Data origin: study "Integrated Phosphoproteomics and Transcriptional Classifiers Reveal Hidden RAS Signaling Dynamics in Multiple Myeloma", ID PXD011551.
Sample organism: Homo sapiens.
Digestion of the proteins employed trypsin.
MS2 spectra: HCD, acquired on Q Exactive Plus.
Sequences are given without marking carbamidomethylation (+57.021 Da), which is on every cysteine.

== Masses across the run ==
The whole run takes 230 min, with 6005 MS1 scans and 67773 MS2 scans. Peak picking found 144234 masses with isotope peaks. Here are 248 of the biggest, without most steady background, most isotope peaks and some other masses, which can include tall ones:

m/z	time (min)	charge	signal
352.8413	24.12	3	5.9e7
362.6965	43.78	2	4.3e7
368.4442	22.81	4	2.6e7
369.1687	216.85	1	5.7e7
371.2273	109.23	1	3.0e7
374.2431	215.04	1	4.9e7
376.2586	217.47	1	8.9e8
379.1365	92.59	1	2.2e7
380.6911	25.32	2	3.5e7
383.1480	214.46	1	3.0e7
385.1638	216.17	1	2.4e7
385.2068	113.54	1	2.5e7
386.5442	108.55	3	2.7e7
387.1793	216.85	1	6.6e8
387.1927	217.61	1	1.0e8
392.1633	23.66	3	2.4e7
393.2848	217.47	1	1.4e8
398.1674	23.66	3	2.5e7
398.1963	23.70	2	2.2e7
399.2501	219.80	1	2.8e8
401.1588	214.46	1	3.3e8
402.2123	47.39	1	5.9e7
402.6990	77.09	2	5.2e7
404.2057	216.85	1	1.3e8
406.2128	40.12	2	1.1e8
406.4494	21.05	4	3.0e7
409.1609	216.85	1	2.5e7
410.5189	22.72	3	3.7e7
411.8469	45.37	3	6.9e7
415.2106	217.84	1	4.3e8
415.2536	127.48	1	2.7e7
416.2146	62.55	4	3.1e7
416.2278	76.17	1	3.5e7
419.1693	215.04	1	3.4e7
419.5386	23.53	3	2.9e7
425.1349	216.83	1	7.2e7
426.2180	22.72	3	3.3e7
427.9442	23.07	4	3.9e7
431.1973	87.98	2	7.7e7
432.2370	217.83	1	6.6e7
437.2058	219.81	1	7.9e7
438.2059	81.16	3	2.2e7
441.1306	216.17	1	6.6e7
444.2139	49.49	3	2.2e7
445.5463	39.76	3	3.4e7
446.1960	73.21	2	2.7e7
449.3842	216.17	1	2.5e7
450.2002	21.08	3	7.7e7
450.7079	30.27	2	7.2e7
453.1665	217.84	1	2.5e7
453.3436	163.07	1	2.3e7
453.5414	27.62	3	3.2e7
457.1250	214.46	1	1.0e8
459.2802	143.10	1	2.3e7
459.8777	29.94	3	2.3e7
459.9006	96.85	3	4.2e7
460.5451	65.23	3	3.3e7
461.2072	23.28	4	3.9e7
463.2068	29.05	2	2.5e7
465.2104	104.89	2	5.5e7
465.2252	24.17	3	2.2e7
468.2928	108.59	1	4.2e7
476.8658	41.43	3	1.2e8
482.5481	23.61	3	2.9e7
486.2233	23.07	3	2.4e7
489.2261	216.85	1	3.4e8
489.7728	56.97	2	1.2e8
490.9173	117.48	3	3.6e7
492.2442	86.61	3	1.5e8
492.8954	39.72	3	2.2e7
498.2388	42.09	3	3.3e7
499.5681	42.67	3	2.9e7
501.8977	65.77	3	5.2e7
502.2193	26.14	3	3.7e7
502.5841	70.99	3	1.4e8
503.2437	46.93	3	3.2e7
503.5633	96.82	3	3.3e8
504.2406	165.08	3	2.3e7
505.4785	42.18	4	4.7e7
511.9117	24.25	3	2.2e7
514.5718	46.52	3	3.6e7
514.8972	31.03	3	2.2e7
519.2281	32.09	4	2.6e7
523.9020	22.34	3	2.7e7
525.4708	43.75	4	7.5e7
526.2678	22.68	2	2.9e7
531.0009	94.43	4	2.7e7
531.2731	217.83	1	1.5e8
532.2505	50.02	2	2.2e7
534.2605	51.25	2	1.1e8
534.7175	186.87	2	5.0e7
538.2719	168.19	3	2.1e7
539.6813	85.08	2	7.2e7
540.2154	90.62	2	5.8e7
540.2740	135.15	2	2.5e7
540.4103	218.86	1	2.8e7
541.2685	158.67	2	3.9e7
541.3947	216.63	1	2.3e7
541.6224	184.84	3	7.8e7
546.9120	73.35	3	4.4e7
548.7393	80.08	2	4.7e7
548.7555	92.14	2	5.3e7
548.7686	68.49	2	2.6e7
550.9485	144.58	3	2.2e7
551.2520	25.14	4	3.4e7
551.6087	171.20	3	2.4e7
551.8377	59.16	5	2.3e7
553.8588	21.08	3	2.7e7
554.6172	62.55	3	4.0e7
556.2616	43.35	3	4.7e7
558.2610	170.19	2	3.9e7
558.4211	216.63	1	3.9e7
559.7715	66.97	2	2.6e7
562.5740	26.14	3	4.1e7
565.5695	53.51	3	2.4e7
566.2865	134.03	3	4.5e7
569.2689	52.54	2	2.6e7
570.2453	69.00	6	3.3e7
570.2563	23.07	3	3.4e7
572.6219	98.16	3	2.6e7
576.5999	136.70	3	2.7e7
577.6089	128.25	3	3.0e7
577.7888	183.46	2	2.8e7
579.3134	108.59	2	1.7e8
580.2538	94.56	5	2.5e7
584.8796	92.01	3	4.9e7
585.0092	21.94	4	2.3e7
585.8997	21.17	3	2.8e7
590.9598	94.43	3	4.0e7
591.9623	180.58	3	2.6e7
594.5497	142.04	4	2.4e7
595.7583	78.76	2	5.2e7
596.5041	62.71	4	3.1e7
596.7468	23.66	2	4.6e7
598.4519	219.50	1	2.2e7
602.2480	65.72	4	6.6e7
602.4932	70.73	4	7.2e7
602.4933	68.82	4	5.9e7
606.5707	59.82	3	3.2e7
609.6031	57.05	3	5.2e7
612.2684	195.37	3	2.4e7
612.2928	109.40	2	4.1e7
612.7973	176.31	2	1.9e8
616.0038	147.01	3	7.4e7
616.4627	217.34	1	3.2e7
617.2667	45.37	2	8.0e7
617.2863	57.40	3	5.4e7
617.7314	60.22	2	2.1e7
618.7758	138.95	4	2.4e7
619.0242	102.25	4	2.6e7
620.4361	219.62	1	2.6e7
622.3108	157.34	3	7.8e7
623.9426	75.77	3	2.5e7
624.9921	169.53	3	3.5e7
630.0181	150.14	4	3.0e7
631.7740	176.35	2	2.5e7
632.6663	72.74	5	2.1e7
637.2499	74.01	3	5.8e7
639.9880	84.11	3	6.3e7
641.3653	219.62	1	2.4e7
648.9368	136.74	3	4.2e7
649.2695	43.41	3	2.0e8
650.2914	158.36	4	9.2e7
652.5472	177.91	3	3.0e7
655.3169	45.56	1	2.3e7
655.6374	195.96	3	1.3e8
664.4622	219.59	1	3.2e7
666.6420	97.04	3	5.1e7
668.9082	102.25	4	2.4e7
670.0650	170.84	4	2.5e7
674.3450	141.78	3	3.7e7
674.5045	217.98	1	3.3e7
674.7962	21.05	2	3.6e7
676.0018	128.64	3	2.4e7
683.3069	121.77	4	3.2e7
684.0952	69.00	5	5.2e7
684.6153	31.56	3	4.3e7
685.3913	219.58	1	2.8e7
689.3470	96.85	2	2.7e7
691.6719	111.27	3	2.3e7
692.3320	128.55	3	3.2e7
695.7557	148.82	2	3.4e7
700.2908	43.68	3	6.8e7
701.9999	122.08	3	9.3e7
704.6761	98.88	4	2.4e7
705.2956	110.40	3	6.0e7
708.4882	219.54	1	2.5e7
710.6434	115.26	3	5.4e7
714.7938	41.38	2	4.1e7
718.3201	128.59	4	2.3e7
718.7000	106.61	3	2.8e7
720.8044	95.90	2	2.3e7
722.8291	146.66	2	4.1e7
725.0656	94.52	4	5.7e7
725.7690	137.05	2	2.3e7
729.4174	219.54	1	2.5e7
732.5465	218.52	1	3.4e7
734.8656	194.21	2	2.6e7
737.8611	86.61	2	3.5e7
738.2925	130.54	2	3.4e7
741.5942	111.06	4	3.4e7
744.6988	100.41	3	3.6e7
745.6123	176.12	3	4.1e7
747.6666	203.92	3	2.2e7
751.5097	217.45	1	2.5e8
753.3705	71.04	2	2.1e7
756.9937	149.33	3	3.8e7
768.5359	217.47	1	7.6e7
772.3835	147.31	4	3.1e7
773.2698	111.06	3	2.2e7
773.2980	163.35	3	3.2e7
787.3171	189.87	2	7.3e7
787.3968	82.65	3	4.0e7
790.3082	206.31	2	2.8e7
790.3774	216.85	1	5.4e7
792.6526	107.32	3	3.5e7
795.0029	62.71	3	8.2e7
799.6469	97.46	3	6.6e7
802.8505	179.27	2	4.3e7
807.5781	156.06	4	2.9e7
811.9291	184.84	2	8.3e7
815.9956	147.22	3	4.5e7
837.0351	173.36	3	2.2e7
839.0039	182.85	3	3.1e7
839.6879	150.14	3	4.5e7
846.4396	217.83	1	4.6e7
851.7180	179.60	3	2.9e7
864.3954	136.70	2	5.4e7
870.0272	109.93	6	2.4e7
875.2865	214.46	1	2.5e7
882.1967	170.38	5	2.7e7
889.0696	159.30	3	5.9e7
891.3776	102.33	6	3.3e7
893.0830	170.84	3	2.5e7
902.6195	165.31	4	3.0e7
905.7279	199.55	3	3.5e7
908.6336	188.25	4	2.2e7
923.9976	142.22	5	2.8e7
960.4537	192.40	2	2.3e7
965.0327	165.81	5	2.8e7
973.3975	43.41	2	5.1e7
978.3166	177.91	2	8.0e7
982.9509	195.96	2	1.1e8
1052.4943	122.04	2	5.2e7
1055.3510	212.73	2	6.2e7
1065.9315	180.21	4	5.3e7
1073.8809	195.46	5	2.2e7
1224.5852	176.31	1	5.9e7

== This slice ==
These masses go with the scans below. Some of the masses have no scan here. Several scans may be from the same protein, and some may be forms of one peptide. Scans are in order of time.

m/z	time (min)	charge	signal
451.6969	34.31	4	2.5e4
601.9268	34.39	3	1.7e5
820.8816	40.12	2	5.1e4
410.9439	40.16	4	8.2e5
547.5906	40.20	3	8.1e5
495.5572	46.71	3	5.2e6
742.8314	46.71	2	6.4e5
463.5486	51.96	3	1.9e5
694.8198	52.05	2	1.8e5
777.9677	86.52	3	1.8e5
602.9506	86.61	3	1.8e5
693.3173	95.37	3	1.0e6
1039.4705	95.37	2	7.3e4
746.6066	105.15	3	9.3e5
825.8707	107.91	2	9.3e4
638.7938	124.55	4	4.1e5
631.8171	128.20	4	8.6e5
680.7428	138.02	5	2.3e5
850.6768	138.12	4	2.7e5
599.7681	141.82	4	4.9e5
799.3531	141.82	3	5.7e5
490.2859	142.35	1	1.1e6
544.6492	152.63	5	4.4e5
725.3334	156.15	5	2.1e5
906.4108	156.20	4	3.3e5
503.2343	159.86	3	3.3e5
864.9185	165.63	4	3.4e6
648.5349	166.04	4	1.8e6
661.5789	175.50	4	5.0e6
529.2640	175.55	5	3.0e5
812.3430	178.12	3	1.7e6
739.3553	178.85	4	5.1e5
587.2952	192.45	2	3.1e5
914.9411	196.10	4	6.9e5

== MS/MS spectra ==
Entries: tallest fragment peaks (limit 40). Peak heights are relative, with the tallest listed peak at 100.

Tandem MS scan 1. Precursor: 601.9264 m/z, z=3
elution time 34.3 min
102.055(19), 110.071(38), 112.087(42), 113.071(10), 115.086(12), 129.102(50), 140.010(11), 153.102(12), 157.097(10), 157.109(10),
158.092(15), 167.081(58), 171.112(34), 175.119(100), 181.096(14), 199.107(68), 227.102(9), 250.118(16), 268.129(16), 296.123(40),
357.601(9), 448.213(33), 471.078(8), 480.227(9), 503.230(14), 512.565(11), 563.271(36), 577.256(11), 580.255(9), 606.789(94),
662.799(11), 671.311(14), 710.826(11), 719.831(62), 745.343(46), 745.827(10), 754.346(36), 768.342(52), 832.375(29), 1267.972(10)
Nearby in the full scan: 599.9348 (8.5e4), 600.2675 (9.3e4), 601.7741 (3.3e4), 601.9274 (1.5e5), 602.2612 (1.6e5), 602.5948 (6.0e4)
Assignments:
102.055 imm E
110.071 imm H
112.087 imm R-17
157.109 y1-18
158.092 y1-17
171.112 a2
175.119 y1
181.096 b2-18
199.107 b2
227.102 int PE
268.129 b3-98
448.213 y4
480.227 y13(3+)
563.271 y10(2+)
577.256 y5
606.789 y11(2+)
662.799 y12-17(2+)
671.311 y12(2+)
710.826 y13-18(2+)
719.831 y13(2+)
745.343 y7
754.346 y14-98(2+)
832.375 y8
First choice: TPS(+79.97)PESHRSPAEGSER, probability 99%
Source protein: Microtubule-associated protein 1S (MAP1S, Q66K74)

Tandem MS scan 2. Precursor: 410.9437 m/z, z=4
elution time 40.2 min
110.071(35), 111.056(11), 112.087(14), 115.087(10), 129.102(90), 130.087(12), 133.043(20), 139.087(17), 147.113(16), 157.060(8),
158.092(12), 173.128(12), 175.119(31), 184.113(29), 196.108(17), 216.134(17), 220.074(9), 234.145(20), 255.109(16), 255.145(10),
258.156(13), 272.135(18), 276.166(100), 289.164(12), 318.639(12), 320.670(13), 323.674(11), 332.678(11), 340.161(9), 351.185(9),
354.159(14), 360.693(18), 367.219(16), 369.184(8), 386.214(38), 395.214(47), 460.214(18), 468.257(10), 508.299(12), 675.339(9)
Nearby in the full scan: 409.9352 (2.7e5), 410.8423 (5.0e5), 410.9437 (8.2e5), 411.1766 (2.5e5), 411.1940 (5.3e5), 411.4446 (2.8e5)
Assignments:
110.071 imm H
112.087 imm R-17
133.043 imm C(cam)
158.092 y1-17
175.119 y1
258.156 b2
276.166 y2
367.219 a3
395.214 b3
460.214 y4-98
508.299 b4
675.339 y6-98
First choice: RTHLCSLSKS(+79.97)DTR, probability 75%; else RTHLCSLS(+79.97)KSDTR, probability 10%; else RTHLCS(+79.97)LSKSDTR, probability 10%
Same sequence; the site is what is uncertain.
Source protein: Lck-interacting transmembrane adapter 1 (LIME1, Q9H400)

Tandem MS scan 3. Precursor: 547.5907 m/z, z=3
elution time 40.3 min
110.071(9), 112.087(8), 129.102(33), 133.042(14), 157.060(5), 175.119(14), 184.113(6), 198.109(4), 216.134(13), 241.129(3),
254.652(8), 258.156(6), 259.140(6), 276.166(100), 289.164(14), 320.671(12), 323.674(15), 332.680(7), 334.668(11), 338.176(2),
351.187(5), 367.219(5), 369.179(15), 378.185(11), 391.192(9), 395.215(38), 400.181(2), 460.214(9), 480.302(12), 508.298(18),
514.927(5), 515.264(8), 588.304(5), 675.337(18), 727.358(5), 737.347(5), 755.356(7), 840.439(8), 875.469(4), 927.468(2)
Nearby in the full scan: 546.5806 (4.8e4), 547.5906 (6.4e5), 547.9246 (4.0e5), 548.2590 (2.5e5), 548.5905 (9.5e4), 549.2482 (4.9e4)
Assignments:
110.071 imm H
112.087 imm R-17
133.042 imm C(cam)
175.119 y1
198.109 b3(2+)
216.134 int SK
241.129 b2-17
254.652 b4(2+)
258.156 b2
259.140 y2-17
276.166 y2
334.668 b5(2+)
338.176 y6-98(2+)
367.219 a3
369.179 b6-18(2+)
378.185 b6(2+)
391.192 y3
395.215 b3
460.214 y4-98
480.302 a4
508.298 b4
514.927 p-98(3+)
515.264 p-98(3+) 13C
588.304 y5-98
675.337 y6-98
737.347 b6-18
755.356 b6
First choice: RTHLCSLSKS(+79.97)DTR, probability 95%
Source protein: Lck-interacting transmembrane adapter 1 (LIME1, Q9H400)

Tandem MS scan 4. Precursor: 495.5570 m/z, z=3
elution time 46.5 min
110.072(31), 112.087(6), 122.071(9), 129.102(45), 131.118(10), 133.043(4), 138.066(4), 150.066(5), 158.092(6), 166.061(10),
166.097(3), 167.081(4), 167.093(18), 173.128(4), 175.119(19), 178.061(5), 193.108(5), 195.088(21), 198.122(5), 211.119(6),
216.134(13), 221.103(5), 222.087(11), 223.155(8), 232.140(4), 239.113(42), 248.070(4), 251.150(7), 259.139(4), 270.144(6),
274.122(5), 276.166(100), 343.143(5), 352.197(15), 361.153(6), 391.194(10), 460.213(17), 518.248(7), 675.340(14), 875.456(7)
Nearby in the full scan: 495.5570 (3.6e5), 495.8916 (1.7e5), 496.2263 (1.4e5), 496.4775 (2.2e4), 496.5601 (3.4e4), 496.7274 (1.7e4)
Compared with scan 3, the neutral mass is about 156.10 Da lighter. Recurring here: scan 3's y1, y2 and y3. Moved by the same mass: scan 3's b3 to 239.113 (b2 here), b4 to 352.197 (b3 here).
Assignments:
110.072 imm H
112.087 imm R-17
133.043 imm C(cam)
158.092 y1-17
175.119 y1
198.122 int SK-18
211.119 a2
216.134 int SK
221.103 b2-18
223.155 int HL-28
239.113 b2
248.070 int CS
251.150 int HL
259.139 y2-17
274.122 int LC
276.166 y2
343.143 int LCS-18
352.197 b3
361.153 int LCS
391.194 y3
460.213 y4-98
518.248 y9-98(2+)
675.340 y6-98
875.456 y8-98
First choice: THLCSLSKS(+79.97)DTR, probability 85%; else THLCSLS(+79.97)KSDTR, probability 15%
Same sequence; the site is what is uncertain.
Source protein: Lck-interacting transmembrane adapter 1 (LIME1, Q9H400)

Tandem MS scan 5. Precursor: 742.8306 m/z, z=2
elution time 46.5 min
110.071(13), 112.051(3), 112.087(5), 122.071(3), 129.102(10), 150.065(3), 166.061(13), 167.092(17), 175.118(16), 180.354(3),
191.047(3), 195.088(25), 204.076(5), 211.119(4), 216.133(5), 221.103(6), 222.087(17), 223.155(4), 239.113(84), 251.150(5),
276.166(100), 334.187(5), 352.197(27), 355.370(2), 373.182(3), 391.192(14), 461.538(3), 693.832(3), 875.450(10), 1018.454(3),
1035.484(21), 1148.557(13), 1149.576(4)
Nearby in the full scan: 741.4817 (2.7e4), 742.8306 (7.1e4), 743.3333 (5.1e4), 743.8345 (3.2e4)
Assignments:
110.071 imm H
112.087 imm R-17
175.118 y1
211.119 a2
216.133 int SK
221.103 b2-18
223.155 int HL-28
239.113 b2
251.150 int HL
276.166 y2
334.187 b3-18
352.197 b3
373.182 y3-18
391.192 y3
875.450 y8-98
1035.484 y9-98
First choice: THLCSLSKS(+79.97)DTR, probability 40%; else THLCSLS(+79.97)KSDTR, probability 30%; else THLCS(+79.97)LSKSDTR, probability 25%
Same sequence; the site is what is uncertain.
Source protein: Lck-interacting transmembrane adapter 1 (LIME1, Q9H400)

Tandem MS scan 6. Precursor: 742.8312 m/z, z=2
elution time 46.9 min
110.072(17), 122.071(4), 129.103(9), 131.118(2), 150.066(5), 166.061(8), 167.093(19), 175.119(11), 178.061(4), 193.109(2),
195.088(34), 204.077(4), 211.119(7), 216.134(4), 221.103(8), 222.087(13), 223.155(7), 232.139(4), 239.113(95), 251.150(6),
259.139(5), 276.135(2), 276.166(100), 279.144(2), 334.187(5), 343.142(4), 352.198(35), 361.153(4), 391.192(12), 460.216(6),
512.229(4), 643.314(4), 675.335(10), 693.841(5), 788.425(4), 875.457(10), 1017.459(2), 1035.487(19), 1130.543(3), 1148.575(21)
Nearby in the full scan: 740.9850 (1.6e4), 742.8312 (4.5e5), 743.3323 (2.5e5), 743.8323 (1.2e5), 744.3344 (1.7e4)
Same neutral mass as scan 4, in a different charge state and at about the same time. Recurring here: scan 4's b2, b3, y1, y2 and y3.
Assignments:
110.072 imm H
175.119 y1
211.119 a2
216.134 int SK
221.103 b2-18
223.155 int HL-28
239.113 b2
251.150 int HL
259.139 y2-17
276.166 y2
334.187 b3-18
343.142 int LCS-18
352.198 b3
361.153 int LCS
391.192 y3
460.216 y4-98
512.229 b4
643.314 y11-98(2+)
675.335 y6-98
693.841 p-98(2+)
788.425 y7-98
875.457 y8-98
1035.487 y9-98
1148.575 y10-98
First choice: THLCSLSKS(+79.97)DTR, probability 80%; else THLCSLS(+79.97)KSDTR, probability 20%
Same sequence; the site is what is uncertain.
Source protein: Lck-interacting transmembrane adapter 1 (LIME1, Q9H400)

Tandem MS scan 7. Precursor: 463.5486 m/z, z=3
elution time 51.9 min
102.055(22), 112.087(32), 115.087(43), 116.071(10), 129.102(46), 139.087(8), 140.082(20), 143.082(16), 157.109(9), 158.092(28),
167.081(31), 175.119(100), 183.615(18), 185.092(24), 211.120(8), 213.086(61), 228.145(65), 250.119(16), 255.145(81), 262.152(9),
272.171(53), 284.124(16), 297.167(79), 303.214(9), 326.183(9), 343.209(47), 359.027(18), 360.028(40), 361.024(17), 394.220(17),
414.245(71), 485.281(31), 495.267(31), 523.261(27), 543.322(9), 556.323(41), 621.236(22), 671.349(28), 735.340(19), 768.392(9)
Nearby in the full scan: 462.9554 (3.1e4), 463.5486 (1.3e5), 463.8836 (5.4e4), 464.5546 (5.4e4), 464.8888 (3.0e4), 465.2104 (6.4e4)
Assignments:
102.055 imm E
112.087 imm R-17
115.087 int AA-28
143.082 int AA
157.109 y1-18
158.092 y1-17
175.119 y1
185.092 int PD-28
211.120 b2-17
213.086 int PD
228.145 b2
255.145 y2-17
272.171 y2
284.124 int PDA
297.167 b3-98
326.183 y3-17
343.209 y3
394.220 b4-98
414.245 y4
485.281 y5
523.261 b5-98
556.323 y6
621.236 b5
671.349 y7
735.340 b7-98
768.392 y8
First choice: RAS(+79.97)PEPDAAAAPR, probability 99%
Source protein: SH2B adapter protein 2 (SH2B2, O14492)

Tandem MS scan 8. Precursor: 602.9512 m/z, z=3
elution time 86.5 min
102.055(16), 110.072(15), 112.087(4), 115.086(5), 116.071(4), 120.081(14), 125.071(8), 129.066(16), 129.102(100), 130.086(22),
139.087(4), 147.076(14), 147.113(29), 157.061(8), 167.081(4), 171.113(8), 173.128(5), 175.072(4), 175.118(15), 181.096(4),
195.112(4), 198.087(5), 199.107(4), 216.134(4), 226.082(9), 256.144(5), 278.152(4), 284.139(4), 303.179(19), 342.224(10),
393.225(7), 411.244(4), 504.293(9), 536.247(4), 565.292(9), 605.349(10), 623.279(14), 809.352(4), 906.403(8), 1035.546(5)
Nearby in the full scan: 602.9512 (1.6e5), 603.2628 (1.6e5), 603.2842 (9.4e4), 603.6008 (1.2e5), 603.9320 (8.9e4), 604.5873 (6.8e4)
Assignments:
112.087 imm R-17
129.102 y1-18
130.086 y1-17
147.113 y1
278.152 y2
303.179 b6-98(2+)
342.224 b3
536.247 y5
605.349 b6-98
623.279 y6
809.352 y7
906.403 y8
First choice: RGKPPS(+79.97)PTPWSGSNMK, probability 95%; else RGKPPSPT(+79.97)PWSGSNMK, probability 5%
Same sequence; the site is what is uncertain.
Source protein: Centrosomal protein CCDC61 (CCDC61, Q9Y6R9)

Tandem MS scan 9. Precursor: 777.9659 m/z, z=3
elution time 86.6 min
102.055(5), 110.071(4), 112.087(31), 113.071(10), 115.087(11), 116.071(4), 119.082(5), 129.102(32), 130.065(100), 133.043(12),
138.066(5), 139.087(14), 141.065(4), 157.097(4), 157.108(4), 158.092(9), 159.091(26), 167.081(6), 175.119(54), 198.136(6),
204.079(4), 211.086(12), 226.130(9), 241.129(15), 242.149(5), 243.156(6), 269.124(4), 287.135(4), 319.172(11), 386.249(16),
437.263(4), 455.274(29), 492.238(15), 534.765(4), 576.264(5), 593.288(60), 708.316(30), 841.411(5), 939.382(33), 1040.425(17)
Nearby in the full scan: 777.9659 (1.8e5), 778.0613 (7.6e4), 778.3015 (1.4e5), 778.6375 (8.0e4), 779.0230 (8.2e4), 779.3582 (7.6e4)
Assignments:
102.055 imm E
112.087 imm R-17
133.043 imm C(cam)
157.108 y1-18
158.092 y1-17
159.091 imm W
175.119 y1
241.129 b2-17
287.135 y2-17
386.249 b3
455.274 b4-98
492.238 y4
576.264 y5-17
593.288 y5
708.316 y6
841.411 b8-98
939.382 b8
1040.425 y9
First choice: TRKS(+79.97)PSSDS(+79.97)WTCADTSTER, probability 65%; else TRKS(+79.97)PSS(+79.97)DSWTCADTSTER, probability 5%; else TRKSPSS(+79.97)DS(+79.97)WTCADTSTER, probability 5%
Same sequence; the site is what is uncertain.
Source protein: ADP-ribosylation factor GTPase-activating protein 1 (ARFGAP1, Q8N6T3), if the peptide is right

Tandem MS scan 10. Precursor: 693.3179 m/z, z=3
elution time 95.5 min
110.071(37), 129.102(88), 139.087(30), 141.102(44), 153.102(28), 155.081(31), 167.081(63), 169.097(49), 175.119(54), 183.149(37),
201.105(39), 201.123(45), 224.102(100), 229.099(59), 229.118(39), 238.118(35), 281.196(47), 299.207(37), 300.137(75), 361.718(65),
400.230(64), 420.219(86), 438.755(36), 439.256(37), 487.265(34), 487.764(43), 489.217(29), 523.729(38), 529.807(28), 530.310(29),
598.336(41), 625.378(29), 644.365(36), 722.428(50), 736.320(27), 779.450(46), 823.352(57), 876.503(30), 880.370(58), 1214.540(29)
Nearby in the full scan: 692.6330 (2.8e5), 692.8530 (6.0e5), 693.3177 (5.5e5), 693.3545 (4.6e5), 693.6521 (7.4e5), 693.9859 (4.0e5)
Assignments:
141.102 b3-18(2+)
175.119 y1
281.196 b3-18
299.207 b3
300.137 int PMA
420.219 y4
489.217 y10(2+)
523.729 y11-98(2+)
598.336 b6
736.320 y7
823.352 y8
880.370 y9
1214.540 y13-98
First choice: KAVPMAPAPAS(+79.97)PGSSNDSSAR, probability 99%
Source protein: Microtubule-associated protein 1S (MAP1S, Q66K74)

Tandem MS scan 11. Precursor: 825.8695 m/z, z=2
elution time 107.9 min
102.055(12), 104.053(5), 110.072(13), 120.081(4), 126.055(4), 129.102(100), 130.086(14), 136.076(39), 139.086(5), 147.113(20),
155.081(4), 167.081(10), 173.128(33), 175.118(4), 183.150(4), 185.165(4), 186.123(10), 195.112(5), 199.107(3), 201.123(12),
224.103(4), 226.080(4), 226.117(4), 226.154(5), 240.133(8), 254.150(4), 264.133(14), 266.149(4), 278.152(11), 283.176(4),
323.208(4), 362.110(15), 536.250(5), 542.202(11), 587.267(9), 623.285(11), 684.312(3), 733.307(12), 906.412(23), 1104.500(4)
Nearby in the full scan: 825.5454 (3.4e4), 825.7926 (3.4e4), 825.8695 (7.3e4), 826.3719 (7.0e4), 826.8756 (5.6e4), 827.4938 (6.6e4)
Compared with scan 8, the neutral mass is about 156.11 Da lighter. The peaks in common include scan 8's y1, y2, y5, y6 and y8. Moved by the same mass: that scan's b3 to 186.123 (b2 here).
Assignments:
104.053 imm M
129.102 y1-18
130.086 y1-17
147.113 y1
186.123 b2
266.149 b3-17
278.152 y2
283.176 b3
323.208 int KPP
362.110 int PPS(+79.97)
536.250 y5
587.267 y11-98(2+)
623.285 y6
733.307 y13(2+)
906.412 y8
1104.500 y10
First choice: GKPPS(+79.97)PTPWSGSNMK, probability 70%; else GKPPSPT(+79.97)PWSGSNMK, probability 30%
Same sequence; the site is what is uncertain.
Source protein: Centrosomal protein CCDC61 (CCDC61, Q9Y6R9)

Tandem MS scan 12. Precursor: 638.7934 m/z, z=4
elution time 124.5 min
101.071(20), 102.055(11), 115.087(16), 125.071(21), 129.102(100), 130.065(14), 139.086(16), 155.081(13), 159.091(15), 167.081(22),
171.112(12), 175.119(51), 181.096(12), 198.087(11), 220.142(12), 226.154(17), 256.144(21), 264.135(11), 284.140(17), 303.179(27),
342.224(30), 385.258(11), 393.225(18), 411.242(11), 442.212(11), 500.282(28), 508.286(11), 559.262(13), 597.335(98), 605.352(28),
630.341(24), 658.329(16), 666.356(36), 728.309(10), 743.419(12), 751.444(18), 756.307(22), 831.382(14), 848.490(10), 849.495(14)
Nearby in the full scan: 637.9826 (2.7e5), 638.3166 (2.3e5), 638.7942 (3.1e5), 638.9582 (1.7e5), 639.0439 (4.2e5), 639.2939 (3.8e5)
Assignments:
102.055 imm E
159.091 imm W
175.119 y1
220.142 b4(2+)
303.179 b6-98(2+)
342.224 b3
442.212 b8-18(2+)
500.282 y4
597.335 y5
605.352 b6-98
666.356 y6-98
First choice: RGKPPS(+79.97)PTPWSGSNMKS(+79.97)PPVER, probability 65%; else RGKPPS(+79.97)PT(+79.97)PWSGSNMKSPPVER, probability 10%; else RGKPPSPTPWS(+79.97)GSNMKS(+79.97)PPVER, probability 5%
Same sequence; the site is what is uncertain.
Source protein: Centrosomal protein CCDC61 (CCDC61, Q9Y6R9), if the peptide is right

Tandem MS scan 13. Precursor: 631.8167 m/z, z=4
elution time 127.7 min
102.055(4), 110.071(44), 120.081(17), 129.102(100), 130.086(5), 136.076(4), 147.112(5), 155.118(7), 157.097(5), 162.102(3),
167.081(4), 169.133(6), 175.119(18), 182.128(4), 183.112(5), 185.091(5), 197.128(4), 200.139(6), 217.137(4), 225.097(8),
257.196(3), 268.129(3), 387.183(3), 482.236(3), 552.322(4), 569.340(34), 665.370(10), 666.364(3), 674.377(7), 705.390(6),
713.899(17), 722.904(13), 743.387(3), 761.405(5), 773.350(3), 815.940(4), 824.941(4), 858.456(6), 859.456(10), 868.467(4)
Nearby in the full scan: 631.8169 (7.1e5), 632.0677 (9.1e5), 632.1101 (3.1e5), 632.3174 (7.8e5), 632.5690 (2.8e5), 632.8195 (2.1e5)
Assignments:
110.071 imm H
120.081 imm F
157.097 int PS-28
167.081 int PS-18
169.133 int PV-28
175.119 y1
182.128 b2-18
183.112 b2-17
185.091 int PS
197.128 int PV
200.139 b2
225.097 int SH
552.322 y5-17
569.340 y5
665.370 y13-98(2+)
713.899 y14-98(2+)
815.940 y16-98(2+)
859.456 y17-98(2+)
First choice: KAPSTSHSGFPPVANGPRS(+79.97)PPSLR, probability 40%; else KAPS(+79.97)TSHSGFPPVANGPRSPPSLR, probability 15%; else KAPSTSHS(+79.97)GFPPVANGPRSPPSLR, probability 15%; else KAPSTS(+79.97)HSGFPPVANGPRSPPSLR, probability 15%
Same sequence; the site is what is uncertain.
Source protein: Microtubule-associated protein 1S (MAP1S, Q66K74), if the peptide is right

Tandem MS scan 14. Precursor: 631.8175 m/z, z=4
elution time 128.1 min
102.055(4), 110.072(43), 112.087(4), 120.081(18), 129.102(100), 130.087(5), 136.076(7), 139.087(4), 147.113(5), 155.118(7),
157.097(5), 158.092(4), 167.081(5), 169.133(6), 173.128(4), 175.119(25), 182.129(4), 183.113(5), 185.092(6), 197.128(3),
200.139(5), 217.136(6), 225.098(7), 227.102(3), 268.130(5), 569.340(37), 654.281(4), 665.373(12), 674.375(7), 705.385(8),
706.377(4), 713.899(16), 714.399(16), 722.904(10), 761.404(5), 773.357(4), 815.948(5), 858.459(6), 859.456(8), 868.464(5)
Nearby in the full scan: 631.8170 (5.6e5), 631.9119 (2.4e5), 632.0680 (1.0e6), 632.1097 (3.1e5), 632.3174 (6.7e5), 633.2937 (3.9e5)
Assignments:
110.072 imm H
112.087 imm R-17
120.081 imm F
157.097 int PS-28
158.092 y1-17
167.081 int PS-18
169.133 int PV-28
175.119 y1
182.129 b2-18
183.113 b2-17
185.092 int PS
197.128 int PV
200.139 b2
225.098 int SH
569.340 y5
665.373 y13-98(2+)
713.899 y14-98(2+)
714.399 y14-98(2+) 13C
815.948 y16-98(2+)
859.456 y17-98(2+)
First choice: KAPSTSHSGFPPVANGPRS(+79.97)PPSLR, probability 80%
Source protein: Microtubule-associated protein 1S (MAP1S, Q66K74), if the peptide is right

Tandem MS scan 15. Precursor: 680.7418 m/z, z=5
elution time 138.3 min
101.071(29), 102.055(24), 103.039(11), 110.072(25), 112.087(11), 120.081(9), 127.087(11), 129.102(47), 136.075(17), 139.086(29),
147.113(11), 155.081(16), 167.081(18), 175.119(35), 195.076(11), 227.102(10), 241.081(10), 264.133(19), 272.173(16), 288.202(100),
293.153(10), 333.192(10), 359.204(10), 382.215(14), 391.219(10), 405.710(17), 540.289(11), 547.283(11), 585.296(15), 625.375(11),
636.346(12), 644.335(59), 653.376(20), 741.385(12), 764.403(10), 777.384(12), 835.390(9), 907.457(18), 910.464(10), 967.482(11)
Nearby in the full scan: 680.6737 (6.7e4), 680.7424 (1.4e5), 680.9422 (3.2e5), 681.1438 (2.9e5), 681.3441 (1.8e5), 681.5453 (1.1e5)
Assignments:
101.071 a1
102.055 imm E
112.087 imm R-17
127.087 int GP-28
155.081 int GP
175.119 y1
227.102 int PE
288.202 y2
382.215 b7-18(2+)
391.219 b7(2+)
405.710 y8-98(2+)
540.289 b5
547.283 y5
625.375 a6
636.346 b6-17
644.335 y6
653.376 b6
741.385 y7
764.403 b7-17
907.457 y9-98
910.464 b8
First choice: QGRPTLQEGPGLQQKPRPEAEPPS(+79.97)PPSGDLR, probability 90%
Source protein: TBC1 domain family member 22A (TBC1D22A, Q8WUA7)

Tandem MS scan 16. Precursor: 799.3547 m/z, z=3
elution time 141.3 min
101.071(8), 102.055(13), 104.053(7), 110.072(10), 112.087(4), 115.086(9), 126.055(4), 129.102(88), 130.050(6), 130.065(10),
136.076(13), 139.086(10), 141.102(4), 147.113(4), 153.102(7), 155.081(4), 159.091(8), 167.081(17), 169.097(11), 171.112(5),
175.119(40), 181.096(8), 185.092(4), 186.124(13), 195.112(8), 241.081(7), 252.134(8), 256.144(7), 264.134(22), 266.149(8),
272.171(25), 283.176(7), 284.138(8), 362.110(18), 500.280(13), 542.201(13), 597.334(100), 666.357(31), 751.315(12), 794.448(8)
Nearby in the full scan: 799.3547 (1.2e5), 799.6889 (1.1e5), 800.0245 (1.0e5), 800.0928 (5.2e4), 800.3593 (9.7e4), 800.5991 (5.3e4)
Assignments:
102.055 imm E
104.053 imm M
112.087 imm R-17
159.091 imm W
169.097 b2-17
175.119 y1
186.124 b2
195.112 int PP
256.144 int PW-28
266.149 b3-17
283.176 b3
284.138 int PW
362.110 int PPS(+79.97)
500.280 y4
597.334 y5
666.357 y6-98
794.448 y7-98
First choice: GKPPS(+79.97)PTPWSGSNMKS(+79.97)PPVER, probability 40%; else GKPPSPT(+79.97)PWSGSNMKS(+79.97)PPVER, probability 20%; else GKPPSPTPWS(+79.97)GSNMKS(+79.97)PPVER, probability 15%; else GKPPSPTPWSGS(+79.97)NMKS(+79.97)PPVER, probability 15%
Same sequence; the site is what is uncertain.
Source protein: Centrosomal protein CCDC61 (CCDC61, Q9Y6R9)

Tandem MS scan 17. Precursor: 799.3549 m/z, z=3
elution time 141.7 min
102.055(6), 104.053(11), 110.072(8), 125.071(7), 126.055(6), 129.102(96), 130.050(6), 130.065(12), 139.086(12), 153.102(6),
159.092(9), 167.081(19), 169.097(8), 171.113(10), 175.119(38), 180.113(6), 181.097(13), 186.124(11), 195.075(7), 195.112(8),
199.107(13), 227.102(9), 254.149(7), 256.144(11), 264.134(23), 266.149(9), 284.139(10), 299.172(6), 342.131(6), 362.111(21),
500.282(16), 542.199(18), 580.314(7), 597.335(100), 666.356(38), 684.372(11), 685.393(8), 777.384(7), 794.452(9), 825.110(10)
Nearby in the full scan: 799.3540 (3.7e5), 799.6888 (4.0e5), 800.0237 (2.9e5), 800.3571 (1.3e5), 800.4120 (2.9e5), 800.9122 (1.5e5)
Assignments:
102.055 imm E
104.053 imm M
159.092 imm W
169.097 b2-17
171.113 int PT-28
175.119 y1
181.097 int PT-18
186.124 b2
195.112 int PP
199.107 int PT
256.144 int PW-28
266.149 b3-17
284.139 int PW
299.172 y5(2+)
362.111 int PPS(+79.97)
500.282 y4
580.314 y5-17
597.335 y5
666.356 y6-98
777.384 y14-98(2+)
794.452 y7-98
First choice: GKPPS(+79.97)PTPWSGSNMKS(+79.97)PPVER, probability 50%; else GKPPSPT(+79.97)PWSGSNMKS(+79.97)PPVER, probability 30%
Same sequence; the site is what is uncertain.
Source protein: Centrosomal protein CCDC61 (CCDC61, Q9Y6R9), if the peptide is right

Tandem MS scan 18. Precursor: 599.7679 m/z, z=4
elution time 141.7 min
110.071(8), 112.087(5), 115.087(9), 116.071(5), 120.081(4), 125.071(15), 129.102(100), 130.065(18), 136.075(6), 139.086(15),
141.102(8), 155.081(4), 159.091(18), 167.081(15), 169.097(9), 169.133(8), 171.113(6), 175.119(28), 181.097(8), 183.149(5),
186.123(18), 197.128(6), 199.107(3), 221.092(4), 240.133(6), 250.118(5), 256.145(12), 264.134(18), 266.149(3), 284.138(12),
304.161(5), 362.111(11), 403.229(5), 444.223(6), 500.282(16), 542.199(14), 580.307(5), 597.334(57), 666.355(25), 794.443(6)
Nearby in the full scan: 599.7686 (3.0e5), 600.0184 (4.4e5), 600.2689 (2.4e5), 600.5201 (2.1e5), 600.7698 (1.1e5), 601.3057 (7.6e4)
Assignments:
112.087 imm R-17
159.091 imm W
169.097 b2-17
175.119 y1
186.123 b2
266.149 b3-17
304.161 y2
362.111 int PPS(+79.97)
403.229 y3
500.282 y4
580.307 y5-17
597.334 y5
666.355 y6-98
794.443 y7-98
First choice: GKPPS(+79.97)PTPWSGSNMKS(+79.97)PPVER, probability 35%; else GKPPSPT(+79.97)PWSGSNMKS(+79.97)PPVER, probability 35%; else GKPPSPTPWS(+79.97)GSNMKS(+79.97)PPVER, probability 10%; else GKPPSPTPWSGS(+79.97)NMKS(+79.97)PPVER, probability 5%
Same sequence; the site is what is uncertain.
Source protein: Centrosomal protein CCDC61 (CCDC61, Q9Y6R9)

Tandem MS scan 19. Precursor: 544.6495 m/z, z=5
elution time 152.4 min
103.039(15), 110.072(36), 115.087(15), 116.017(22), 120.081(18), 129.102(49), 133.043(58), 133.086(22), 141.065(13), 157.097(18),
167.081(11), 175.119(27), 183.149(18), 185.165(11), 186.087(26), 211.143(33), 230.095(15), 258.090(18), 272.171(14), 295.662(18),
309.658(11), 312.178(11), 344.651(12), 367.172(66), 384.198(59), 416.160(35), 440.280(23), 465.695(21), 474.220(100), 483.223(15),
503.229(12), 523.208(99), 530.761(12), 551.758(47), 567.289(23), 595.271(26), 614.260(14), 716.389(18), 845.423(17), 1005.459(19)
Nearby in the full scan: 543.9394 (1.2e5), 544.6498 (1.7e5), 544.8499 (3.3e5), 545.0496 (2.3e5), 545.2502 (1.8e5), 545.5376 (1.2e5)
Assignments:
110.072 imm H
120.081 imm F
129.102 y1-18
133.043 imm C(cam)
230.095 int PC-28
258.090 int PC
309.658 b6-98(2+)
367.172 b7-98(2+)
384.198 b4-98
416.160 b7(2+)
440.280 y3
465.695 b8(2+)
474.220 b9-98(2+)
503.229 y7(2+)
523.208 b9(2+)
530.761 b10-98(2+)
551.758 y8(2+)
595.271 y9(2+)
716.389 y5
845.423 y6
1005.459 y7
First choice: RSAS(+79.97)PHDVDLCLVSPCEFEHRK, probability 75%; else RS(+79.97)ASPHDVDLCLVSPCEFEHRK, probability 20%
Same sequence; the site is what is uncertain.
Source protein: Microtubule-associated protein 1S (MAP1S, Q66K74)

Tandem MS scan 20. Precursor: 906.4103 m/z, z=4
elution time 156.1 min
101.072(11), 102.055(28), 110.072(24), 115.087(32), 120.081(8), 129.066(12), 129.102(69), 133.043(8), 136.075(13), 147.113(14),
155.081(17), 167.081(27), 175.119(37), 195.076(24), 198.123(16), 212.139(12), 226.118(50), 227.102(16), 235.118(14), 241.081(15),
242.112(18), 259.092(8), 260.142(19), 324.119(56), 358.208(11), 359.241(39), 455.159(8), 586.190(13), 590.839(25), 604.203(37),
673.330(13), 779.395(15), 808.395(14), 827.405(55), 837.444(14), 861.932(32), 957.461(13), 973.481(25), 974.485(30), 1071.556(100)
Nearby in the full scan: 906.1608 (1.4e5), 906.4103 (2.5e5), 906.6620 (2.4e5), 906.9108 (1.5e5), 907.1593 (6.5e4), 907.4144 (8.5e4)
Assignments:
101.072 imm Q
102.055 imm E
110.072 imm H
133.043 imm C(cam)
136.075 imm Y
175.119 y1
212.139 b2-18
242.112 int PGS
358.208 b3
359.241 y3
604.203 int PGSCSD
673.330 b6
837.444 y7
861.932 y15-98(2+)
973.481 b9
974.485 y17-98(2+)
1071.556 y9
First choice: KTQPSMVSNPGSCSDPQPS(+79.97)PEMKPHSYLDAIR at M+1, probability 90%
Source protein: E3 ubiquitin-protein ligase makorin-2 (MKRN2, Q9H000)

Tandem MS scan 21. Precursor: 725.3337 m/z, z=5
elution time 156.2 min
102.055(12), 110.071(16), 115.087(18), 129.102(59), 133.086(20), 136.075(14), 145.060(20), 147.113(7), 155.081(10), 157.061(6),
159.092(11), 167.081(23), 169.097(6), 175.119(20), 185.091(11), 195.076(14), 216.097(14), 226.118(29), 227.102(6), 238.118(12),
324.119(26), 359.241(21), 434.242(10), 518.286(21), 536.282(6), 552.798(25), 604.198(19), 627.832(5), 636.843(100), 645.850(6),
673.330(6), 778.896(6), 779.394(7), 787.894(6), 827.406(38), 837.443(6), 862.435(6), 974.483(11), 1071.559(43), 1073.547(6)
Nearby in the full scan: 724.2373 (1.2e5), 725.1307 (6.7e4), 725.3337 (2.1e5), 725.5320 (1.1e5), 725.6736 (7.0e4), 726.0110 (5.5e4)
Assignments:
102.055 imm E
110.071 imm H
136.075 imm Y
175.119 y1
359.241 y3
536.282 y9(2+)
604.198 int PGSCSD
673.330 b6
778.896 y13(2+)
779.394 y13(2+) 13C
837.443 y7
974.483 y17-98(2+)
1071.559 y9
First choice: KTQPSMVSNPGSCSDPQPS(+79.97)PEMKPHSYLDAIR at M+1, probability 50%
Source protein: E3 ubiquitin-protein ligase makorin-2 (MKRN2, Q9H000), if the peptide is right

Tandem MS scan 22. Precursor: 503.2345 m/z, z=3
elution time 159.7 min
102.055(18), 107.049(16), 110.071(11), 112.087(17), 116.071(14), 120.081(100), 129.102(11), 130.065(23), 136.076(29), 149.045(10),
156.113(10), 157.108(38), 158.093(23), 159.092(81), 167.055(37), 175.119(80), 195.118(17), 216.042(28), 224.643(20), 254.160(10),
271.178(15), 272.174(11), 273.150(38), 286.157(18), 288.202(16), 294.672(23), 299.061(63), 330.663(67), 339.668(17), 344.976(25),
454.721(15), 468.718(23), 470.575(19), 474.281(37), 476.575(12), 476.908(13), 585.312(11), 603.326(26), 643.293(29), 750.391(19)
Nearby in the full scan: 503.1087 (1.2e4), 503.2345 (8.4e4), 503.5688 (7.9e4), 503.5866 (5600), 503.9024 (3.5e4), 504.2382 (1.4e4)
Assignments:
102.055 imm E
112.087 imm R-17
120.081 imm F
136.076 imm Y
157.108 b2(2+)
158.093 y1-17
159.092 imm W
175.119 y1
271.178 y2-17
273.150 b4-98(2+)
288.202 y2
330.663 b5-98(2+)
468.718 b7-98(2+)
470.575 p-98(3+)
474.281 y3
585.312 y4-18
603.326 y4
750.391 y5
First choice: RRYS(+79.97)DFEWLR, probability 99%
Source protein: Sorting nexin-3 (SNX3, O60493)

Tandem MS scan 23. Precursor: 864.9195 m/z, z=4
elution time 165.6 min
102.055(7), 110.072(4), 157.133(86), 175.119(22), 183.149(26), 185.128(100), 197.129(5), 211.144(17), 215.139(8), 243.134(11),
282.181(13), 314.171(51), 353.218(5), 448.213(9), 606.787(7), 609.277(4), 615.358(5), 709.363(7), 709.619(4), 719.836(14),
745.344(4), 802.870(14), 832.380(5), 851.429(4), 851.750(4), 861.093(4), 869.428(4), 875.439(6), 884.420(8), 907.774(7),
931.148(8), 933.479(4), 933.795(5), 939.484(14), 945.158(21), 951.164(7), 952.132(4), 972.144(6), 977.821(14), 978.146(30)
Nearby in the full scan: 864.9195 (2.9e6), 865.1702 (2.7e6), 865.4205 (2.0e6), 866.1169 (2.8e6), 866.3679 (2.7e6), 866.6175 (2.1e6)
Assignments:
102.055 imm E
110.072 imm H
157.133 a2
175.119 y1
183.149 int LP-28
185.128 b2
211.144 int LP
215.139 int LE-28
243.134 int LE
282.181 int PLA
314.171 b3
353.218 int PLAA
448.213 y4
606.787 y11(2+)
719.836 y13(2+)
745.344 y7
802.870 y15-98(2+)
832.380 y8
First choice: ALELPLAASSIPRPRT(+79.97)PS(+79.97)PESHRSPAEGSER at M+1, probability 45%; else ALELPLAAS(+79.97)SIPRPRTPS(+79.97)PESHRSPAEGSER at M+1, probability 20%; else ALELPLAASS(+79.97)IPRPRTPS(+79.97)PESHRSPAEGSER at M+1, probability 20%
Same sequence; the site is what is uncertain.
Source protein: Microtubule-associated protein 1S (MAP1S, Q66K74)

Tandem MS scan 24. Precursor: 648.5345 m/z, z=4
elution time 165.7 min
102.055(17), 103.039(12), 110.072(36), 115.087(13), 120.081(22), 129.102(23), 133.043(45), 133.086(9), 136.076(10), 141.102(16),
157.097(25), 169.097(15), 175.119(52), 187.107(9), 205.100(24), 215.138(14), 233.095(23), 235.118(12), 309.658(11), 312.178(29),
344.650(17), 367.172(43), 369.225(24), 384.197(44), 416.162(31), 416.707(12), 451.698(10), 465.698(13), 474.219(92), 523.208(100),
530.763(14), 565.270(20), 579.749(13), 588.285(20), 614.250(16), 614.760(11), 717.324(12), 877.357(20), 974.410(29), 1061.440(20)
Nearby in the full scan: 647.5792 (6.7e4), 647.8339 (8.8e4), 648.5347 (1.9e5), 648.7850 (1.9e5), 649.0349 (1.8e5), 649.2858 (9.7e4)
Assignments:
102.055 imm E
110.072 imm H
120.081 imm F
133.043 imm C(cam)
169.097 int VS-18
175.119 y1
187.107 int VS
235.118 int PH
309.658 b6-98(2+)
312.178 y2
367.172 b7-98(2+)
384.197 b4-98
416.162 b7(2+)
416.707 b8-98(2+)
465.698 b8(2+)
474.219 b9-98(2+)
523.208 b9(2+)
530.763 b10-98(2+)
579.749 b10(2+)
588.285 y4
717.324 y5
877.357 y6
974.410 y7
1061.440 y8
First choice: RSAS(+79.97)PHDVDLCLVSPCEFEHR, probability 80%; else RS(+79.97)ASPHDVDLCLVSPCEFEHR, probability 20%
Same sequence; the site is what is uncertain.
Source protein: Microtubule-associated protein 1S (MAP1S, Q66K74)

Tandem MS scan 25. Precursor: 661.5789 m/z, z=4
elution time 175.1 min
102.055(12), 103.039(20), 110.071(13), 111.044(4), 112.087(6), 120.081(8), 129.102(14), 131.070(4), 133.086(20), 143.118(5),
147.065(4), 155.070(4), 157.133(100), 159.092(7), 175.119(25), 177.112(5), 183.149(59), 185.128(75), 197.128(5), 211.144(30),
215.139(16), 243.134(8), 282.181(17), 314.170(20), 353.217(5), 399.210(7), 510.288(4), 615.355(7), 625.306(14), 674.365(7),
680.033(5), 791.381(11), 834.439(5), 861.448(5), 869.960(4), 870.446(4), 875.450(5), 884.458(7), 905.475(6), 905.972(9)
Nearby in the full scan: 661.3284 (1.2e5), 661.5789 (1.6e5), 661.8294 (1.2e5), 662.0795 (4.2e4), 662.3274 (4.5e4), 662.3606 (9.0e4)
Assignments:
102.055 imm E
110.071 imm H
112.087 imm R-17
157.133 a2
175.119 y1
183.149 int LP-28
185.128 b2
211.144 int LP
215.139 int LE-28
243.134 int LE
282.181 int PLA
314.170 b3
353.217 int PLAA
399.210 y3
625.306 y5
791.381 y7-98
First choice: ALELPLAASSIPRPRT(+79.97)PS(+79.97)PESHR at M+1, probability 30%; else ALELPLAAS(+79.97)SIPRPRTPS(+79.97)PESHR at M+1, probability 20%; else ALELPLAASS(+79.97)IPRPRTPS(+79.97)PESHR at M+1, probability 20%
Same sequence; the site is what is uncertain.
Source protein: Microtubule-associated protein 1S (MAP1S, Q66K74), if the peptide is right

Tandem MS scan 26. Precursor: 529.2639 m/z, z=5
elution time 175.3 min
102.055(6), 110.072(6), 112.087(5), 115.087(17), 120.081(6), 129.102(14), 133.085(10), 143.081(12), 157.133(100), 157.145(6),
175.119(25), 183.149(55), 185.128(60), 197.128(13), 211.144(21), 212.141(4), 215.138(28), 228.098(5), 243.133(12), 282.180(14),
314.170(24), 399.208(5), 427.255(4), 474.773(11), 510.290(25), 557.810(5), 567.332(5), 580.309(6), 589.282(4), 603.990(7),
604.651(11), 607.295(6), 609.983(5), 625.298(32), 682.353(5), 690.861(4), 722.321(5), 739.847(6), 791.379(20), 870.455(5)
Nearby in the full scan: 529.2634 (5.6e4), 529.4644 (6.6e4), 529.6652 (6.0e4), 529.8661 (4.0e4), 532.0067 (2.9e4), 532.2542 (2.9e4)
Assignments:
102.055 imm E
110.072 imm H
112.087 imm R-17
115.087 int AA-28
143.081 int AA
157.133 a2
175.119 y1
183.149 int LP-28
185.128 b2
211.144 int LP
215.138 int LE-28
243.133 int LE
282.180 int PLA
314.170 b3
399.208 y3
427.255 b4
607.295 y5-18
625.298 y5
739.847 y12-98(2+)
791.379 y7-98
First choice: ALELPLAASSIPRPRT(+79.97)PS(+79.97)PESHR, probability 65%; else ALELPLAAS(+79.97)SIPRPRTPS(+79.97)PESHR, probability 10%; else ALELPLAASS(+79.97)IPRPRTPS(+79.97)PESHR, probability 10%
Same sequence; the site is what is uncertain.
Source protein: Microtubule-associated protein 1S (MAP1S, Q66K74)

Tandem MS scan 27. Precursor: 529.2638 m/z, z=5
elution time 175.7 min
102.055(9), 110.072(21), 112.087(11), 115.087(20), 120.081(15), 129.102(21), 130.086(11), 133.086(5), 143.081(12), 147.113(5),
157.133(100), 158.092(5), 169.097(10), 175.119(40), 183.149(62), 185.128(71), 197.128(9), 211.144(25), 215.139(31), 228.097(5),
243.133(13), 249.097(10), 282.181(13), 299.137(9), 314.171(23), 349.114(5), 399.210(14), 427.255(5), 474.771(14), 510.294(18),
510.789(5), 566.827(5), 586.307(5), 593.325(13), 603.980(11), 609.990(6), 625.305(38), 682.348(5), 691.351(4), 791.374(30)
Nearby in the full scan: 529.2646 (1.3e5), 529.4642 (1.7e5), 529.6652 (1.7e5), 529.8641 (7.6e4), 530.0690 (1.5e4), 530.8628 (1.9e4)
Assignments:
102.055 imm E
110.072 imm H
112.087 imm R-17
115.087 int AA-28
143.081 int AA
157.133 a2
158.092 y1-17
175.119 y1
183.149 int LP-28
185.128 b2
211.144 int LP
215.139 int LE-28
243.133 int LE
282.181 int PLA
314.171 b3
399.210 y3
427.255 b4
625.305 y5
791.374 y7-98
First choice: ALELPLAAS(+79.97)SIPRPRTPS(+79.97)PESHR, probability 30%; else ALELPLAASSIPRPRT(+79.97)PS(+79.97)PESHR, probability 30%; else ALELPLAASS(+79.97)IPRPRTPS(+79.97)PESHR, probability 25%
Same sequence; the site is what is uncertain.
Source protein: Microtubule-associated protein 1S (MAP1S, Q66K74)

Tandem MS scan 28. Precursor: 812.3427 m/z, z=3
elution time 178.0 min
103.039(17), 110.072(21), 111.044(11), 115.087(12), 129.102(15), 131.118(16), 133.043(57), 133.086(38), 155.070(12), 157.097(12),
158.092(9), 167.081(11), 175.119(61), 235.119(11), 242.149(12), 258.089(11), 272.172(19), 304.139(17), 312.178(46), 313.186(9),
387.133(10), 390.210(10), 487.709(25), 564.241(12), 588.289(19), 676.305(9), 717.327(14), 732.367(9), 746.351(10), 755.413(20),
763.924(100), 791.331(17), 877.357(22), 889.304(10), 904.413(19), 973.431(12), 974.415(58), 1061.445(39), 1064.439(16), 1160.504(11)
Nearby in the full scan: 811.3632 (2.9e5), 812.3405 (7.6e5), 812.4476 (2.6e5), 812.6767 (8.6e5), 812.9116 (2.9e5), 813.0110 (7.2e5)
Assignments:
110.072 imm H
133.043 imm C(cam)
158.092 y1-17
175.119 y1
235.119 int PH
258.089 int PC
312.178 y2
387.133 int PCE
487.709 y7(2+)
564.241 int PHDVD
588.289 y4
676.305 b7-98
717.327 y5
791.331 b8-98
877.357 y6
889.304 b8
904.413 b9-98
974.415 y7
1061.445 y8
1064.439 b10-98
1160.504 y9
First choice: SAS(+79.97)PHDVDLCLVSPCEFEHR, probability 80%; else S(+79.97)ASPHDVDLCLVSPCEFEHR, probability 20%
Same sequence; the site is what is uncertain.
Source protein: Microtubule-associated protein 1S (MAP1S, Q66K74)

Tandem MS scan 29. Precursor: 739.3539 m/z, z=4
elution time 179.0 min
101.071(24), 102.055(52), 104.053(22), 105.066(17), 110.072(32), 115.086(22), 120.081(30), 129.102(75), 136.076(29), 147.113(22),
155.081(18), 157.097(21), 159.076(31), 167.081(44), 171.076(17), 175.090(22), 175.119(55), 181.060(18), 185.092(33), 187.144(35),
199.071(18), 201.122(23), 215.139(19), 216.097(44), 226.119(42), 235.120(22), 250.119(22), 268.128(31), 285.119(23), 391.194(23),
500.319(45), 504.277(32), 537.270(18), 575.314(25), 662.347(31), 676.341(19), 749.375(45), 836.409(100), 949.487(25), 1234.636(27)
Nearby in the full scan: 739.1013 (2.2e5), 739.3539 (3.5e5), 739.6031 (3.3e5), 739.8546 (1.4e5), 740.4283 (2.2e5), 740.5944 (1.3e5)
Assignments:
101.071 imm Q
102.055 imm E
110.072 imm H
175.119 y1
199.071 b2-17
216.097 b2
285.119 b3-98
391.194 y3
504.277 y4
575.314 y5
662.347 y6
749.375 y7
836.409 y8
949.487 y9
1234.636 y12
First choice: SQS(+79.97)LPHSATVTLGGTSDPSTLSSSALSER at M+1, probability 45%; else SQSLPHS(+79.97)ATVTLGGTSDPSTLSSSALSER at M+1, probability 20%; else SQSLPHSAT(+79.97)VTLGGTSDPSTLSSSALSER at M+1, probability 10%; else SQSLPHSATVT(+79.97)LGGTSDPSTLSSSALSER at M+1, probability 5%
Same sequence; the site is what is uncertain.
Source protein: TBC1 domain family member 22A (TBC1D22A, Q8WUA7)

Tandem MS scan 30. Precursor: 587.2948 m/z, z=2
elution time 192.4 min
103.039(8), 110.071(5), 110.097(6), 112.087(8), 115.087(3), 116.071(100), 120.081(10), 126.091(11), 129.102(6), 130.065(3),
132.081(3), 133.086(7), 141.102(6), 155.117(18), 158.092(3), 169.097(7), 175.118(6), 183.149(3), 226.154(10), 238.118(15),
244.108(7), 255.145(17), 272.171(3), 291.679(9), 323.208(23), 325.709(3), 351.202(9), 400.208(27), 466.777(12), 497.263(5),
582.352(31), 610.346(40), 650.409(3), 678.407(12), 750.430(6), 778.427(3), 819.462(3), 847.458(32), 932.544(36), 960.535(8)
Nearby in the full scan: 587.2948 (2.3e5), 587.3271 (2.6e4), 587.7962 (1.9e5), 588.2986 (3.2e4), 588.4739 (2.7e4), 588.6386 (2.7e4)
Assignments:
112.087 imm R-17
116.071 y1
141.102 int PA-28
169.097 int PA
244.108 b2
400.208 b3
497.263 b4
582.352 a5
610.346 b5
778.427 b7
847.458 b8-98
960.535 b9-98
First choice: GWRPLPAS(+79.97)LP, probability 99%
Source protein: Lck-interacting transmembrane adapter 1 (LIME1, Q9H400)

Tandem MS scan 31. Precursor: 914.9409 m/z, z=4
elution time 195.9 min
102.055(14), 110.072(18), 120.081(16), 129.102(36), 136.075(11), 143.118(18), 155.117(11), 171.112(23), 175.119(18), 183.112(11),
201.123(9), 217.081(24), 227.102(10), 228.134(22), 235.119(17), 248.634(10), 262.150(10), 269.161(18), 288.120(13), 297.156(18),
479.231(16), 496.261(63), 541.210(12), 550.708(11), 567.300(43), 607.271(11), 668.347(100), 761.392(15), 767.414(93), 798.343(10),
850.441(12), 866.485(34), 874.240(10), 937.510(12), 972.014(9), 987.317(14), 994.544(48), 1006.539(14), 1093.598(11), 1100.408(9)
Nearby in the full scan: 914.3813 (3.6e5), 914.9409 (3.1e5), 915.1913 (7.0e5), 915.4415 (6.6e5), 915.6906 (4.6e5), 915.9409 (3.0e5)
Assignments:
102.055 imm E
110.072 imm H
143.118 a2
171.112 b2
175.119 y1
183.112 int VT-18
201.123 int VT
217.081 int TD
227.102 int PE
228.134 int AVG
235.119 int PH
248.634 y4(2+)
262.150 y2
288.120 int TDA
479.231 y4-17
496.261 y4
567.300 y5
668.347 y6
767.414 y7
866.485 y8
874.240 b7
937.510 y9
972.014 y19(2+)
987.317 b8
994.544 y10
1093.598 y11
1100.408 b9
First choice: VASCS(+79.97)CELLTDAVDLPRPPETTAVGAVVTAPHSR, probability 45%; else VAS(+79.97)CSCELLTDAVDLPRPPETTAVGAVVTAPHSR, probability 40%
Same sequence; the site is what is uncertain.
Source protein: SH2B adapter protein 2 (SH2B2, O14492)

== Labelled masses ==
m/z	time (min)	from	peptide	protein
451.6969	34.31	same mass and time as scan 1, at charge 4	TPS(+79.97)PESHRSPAEGSER	MAP1S
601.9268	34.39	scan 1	TPS(+79.97)PESHRSPAEGSER	MAP1S
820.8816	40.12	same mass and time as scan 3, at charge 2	RTHLCSLSKS(+79.97)DTR	LIME1
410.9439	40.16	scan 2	RTHLCSLSKS(+79.97)DTR (site uncertain)	LIME1
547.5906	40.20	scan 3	RTHLCSLSKS(+79.97)DTR	LIME1
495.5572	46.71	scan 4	THLCSLSKS(+79.97)DTR (site uncertain)	LIME1
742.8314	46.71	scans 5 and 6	THLCSLSKS(+79.97)DTR (site uncertain)	LIME1
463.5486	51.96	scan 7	RAS(+79.97)PEPDAAAAPR	SH2B2
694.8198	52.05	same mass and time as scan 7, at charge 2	RAS(+79.97)PEPDAAAAPR	SH2B2
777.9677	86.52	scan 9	TRKS(+79.97)PSSDS(+79.97)WTCADTSTER (uncertain)	ARFGAP1, if the peptide is right
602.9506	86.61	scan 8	RGKPPS(+79.97)PTPWSGSNMK (site uncertain)	CCDC61
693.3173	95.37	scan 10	KAVPMAPAPAS(+79.97)PGSSNDSSAR	MAP1S
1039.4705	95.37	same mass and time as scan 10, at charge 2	KAVPMAPAPAS(+79.97)PGSSNDSSAR	MAP1S
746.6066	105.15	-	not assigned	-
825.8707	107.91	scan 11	GKPPS(+79.97)PTPWSGSNMK (site uncertain)	CCDC61
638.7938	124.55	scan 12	RGKPPS(+79.97)PTPWSGSNMKS(+79.97)PPVER (uncertain)	CCDC61, if the peptide is right
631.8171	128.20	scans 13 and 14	KAPSTSHSGFPPVANGPRS(+79.97)PPSLR (uncertain)	MAP1S, if the peptide is right
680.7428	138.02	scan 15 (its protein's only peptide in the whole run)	QGRPTLQEGPGLQQKPRPEAEPPS(+79.97)PPSGDLR	TBC1D22A (rests on one peptide)
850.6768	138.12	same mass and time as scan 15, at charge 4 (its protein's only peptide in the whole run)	QGRPTLQEGPGLQQKPRPEAEPPS(+79.97)PPSGDLR	TBC1D22A (rests on one peptide)
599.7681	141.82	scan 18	GKPPS(+79.97)PTPWSGSNMKS(+79.97)PPVER (site uncertain)	CCDC61
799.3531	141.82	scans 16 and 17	GKPPS(+79.97)PTPWSGSNMKS(+79.97)PPVER (only a guess)	CCDC61, if the peptide is right
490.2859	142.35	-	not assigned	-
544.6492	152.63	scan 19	RSAS(+79.97)PHDVDLCLVSPCEFEHRK (site uncertain)	MAP1S
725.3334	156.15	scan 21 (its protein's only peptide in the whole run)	KTQPSMVSNPGSCSDPQPS(+79.97)PEMKPHSYLDAIR at M+1 (uncertain)	MKRN2, if the peptide is right (rests on one peptide)
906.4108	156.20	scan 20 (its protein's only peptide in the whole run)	KTQPSMVSNPGSCSDPQPS(+79.97)PEMKPHSYLDAIR at M+1	MKRN2 (rests on one peptide)
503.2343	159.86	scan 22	RRYS(+79.97)DFEWLR	SNX3
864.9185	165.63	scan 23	ALELPLAASSIPRPRT(+79.97)PS(+79.97)PESHRSPAEGSER at M+1 (site uncertain)	MAP1S
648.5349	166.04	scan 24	RSAS(+79.97)PHDVDLCLVSPCEFEHR (site uncertain)	MAP1S
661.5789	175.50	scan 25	ALELPLAASSIPRPRT(+79.97)PS(+79.97)PESHR at M+1 (only a guess)	MAP1S, if the peptide is right
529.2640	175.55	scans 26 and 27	ALELPLAASSIPRPRT(+79.97)PS(+79.97)PESHR (site uncertain)	MAP1S
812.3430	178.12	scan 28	SAS(+79.97)PHDVDLCLVSPCEFEHR (site uncertain)	MAP1S
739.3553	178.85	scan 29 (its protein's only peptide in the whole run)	SQS(+79.97)LPHSATVTLGGTSDPSTLSSSALSER at M+1 (site uncertain)	TBC1D22A (rests on one peptide)
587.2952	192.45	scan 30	GWRPLPAS(+79.97)LP	LIME1
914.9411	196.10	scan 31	VASCS(+79.97)CELLTDAVDLPRPPETTAVGAVVTAPHSR (site uncertain)	SH2B2

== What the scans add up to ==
- Scans 1, 10, 19, 23, 24, 26, 27 and 28: 7 peptides of Microtubule-associated protein 1S (MAP1S, Q66K74). These scans cover residues 623-653 and 728-769 of its 1059 residues. Scans 13, 14 and 25 may belong here too.
- Scans 2, 3, 4, 5, 6 and 30: 3 peptides of Lck-interacting transmembrane adapter 1 (LIME1, Q9H400). These scans cover residues 65-77 and 286-295 of its 295 residues.
- Scans 7 and 31: 2 peptides of SH2B adapter protein 2 (SH2B2, O14492). These scans cover residues 155-167 and 328-361 of its 632 residues.
- Scans 8, 11, 16 and 18: 3 peptides of Centrosomal protein CCDC61 (CCDC61, Q9Y6R9). These scans cover residues 442-463 of its 512 residues. Scans 12 and 17 may belong here too.
- Scans 15 and 29: 2 peptides of TBC1 domain family member 22A (TBC1D22A, Q8WUA7). These scans cover residues 109-139 and 165-193 of its 517 residues.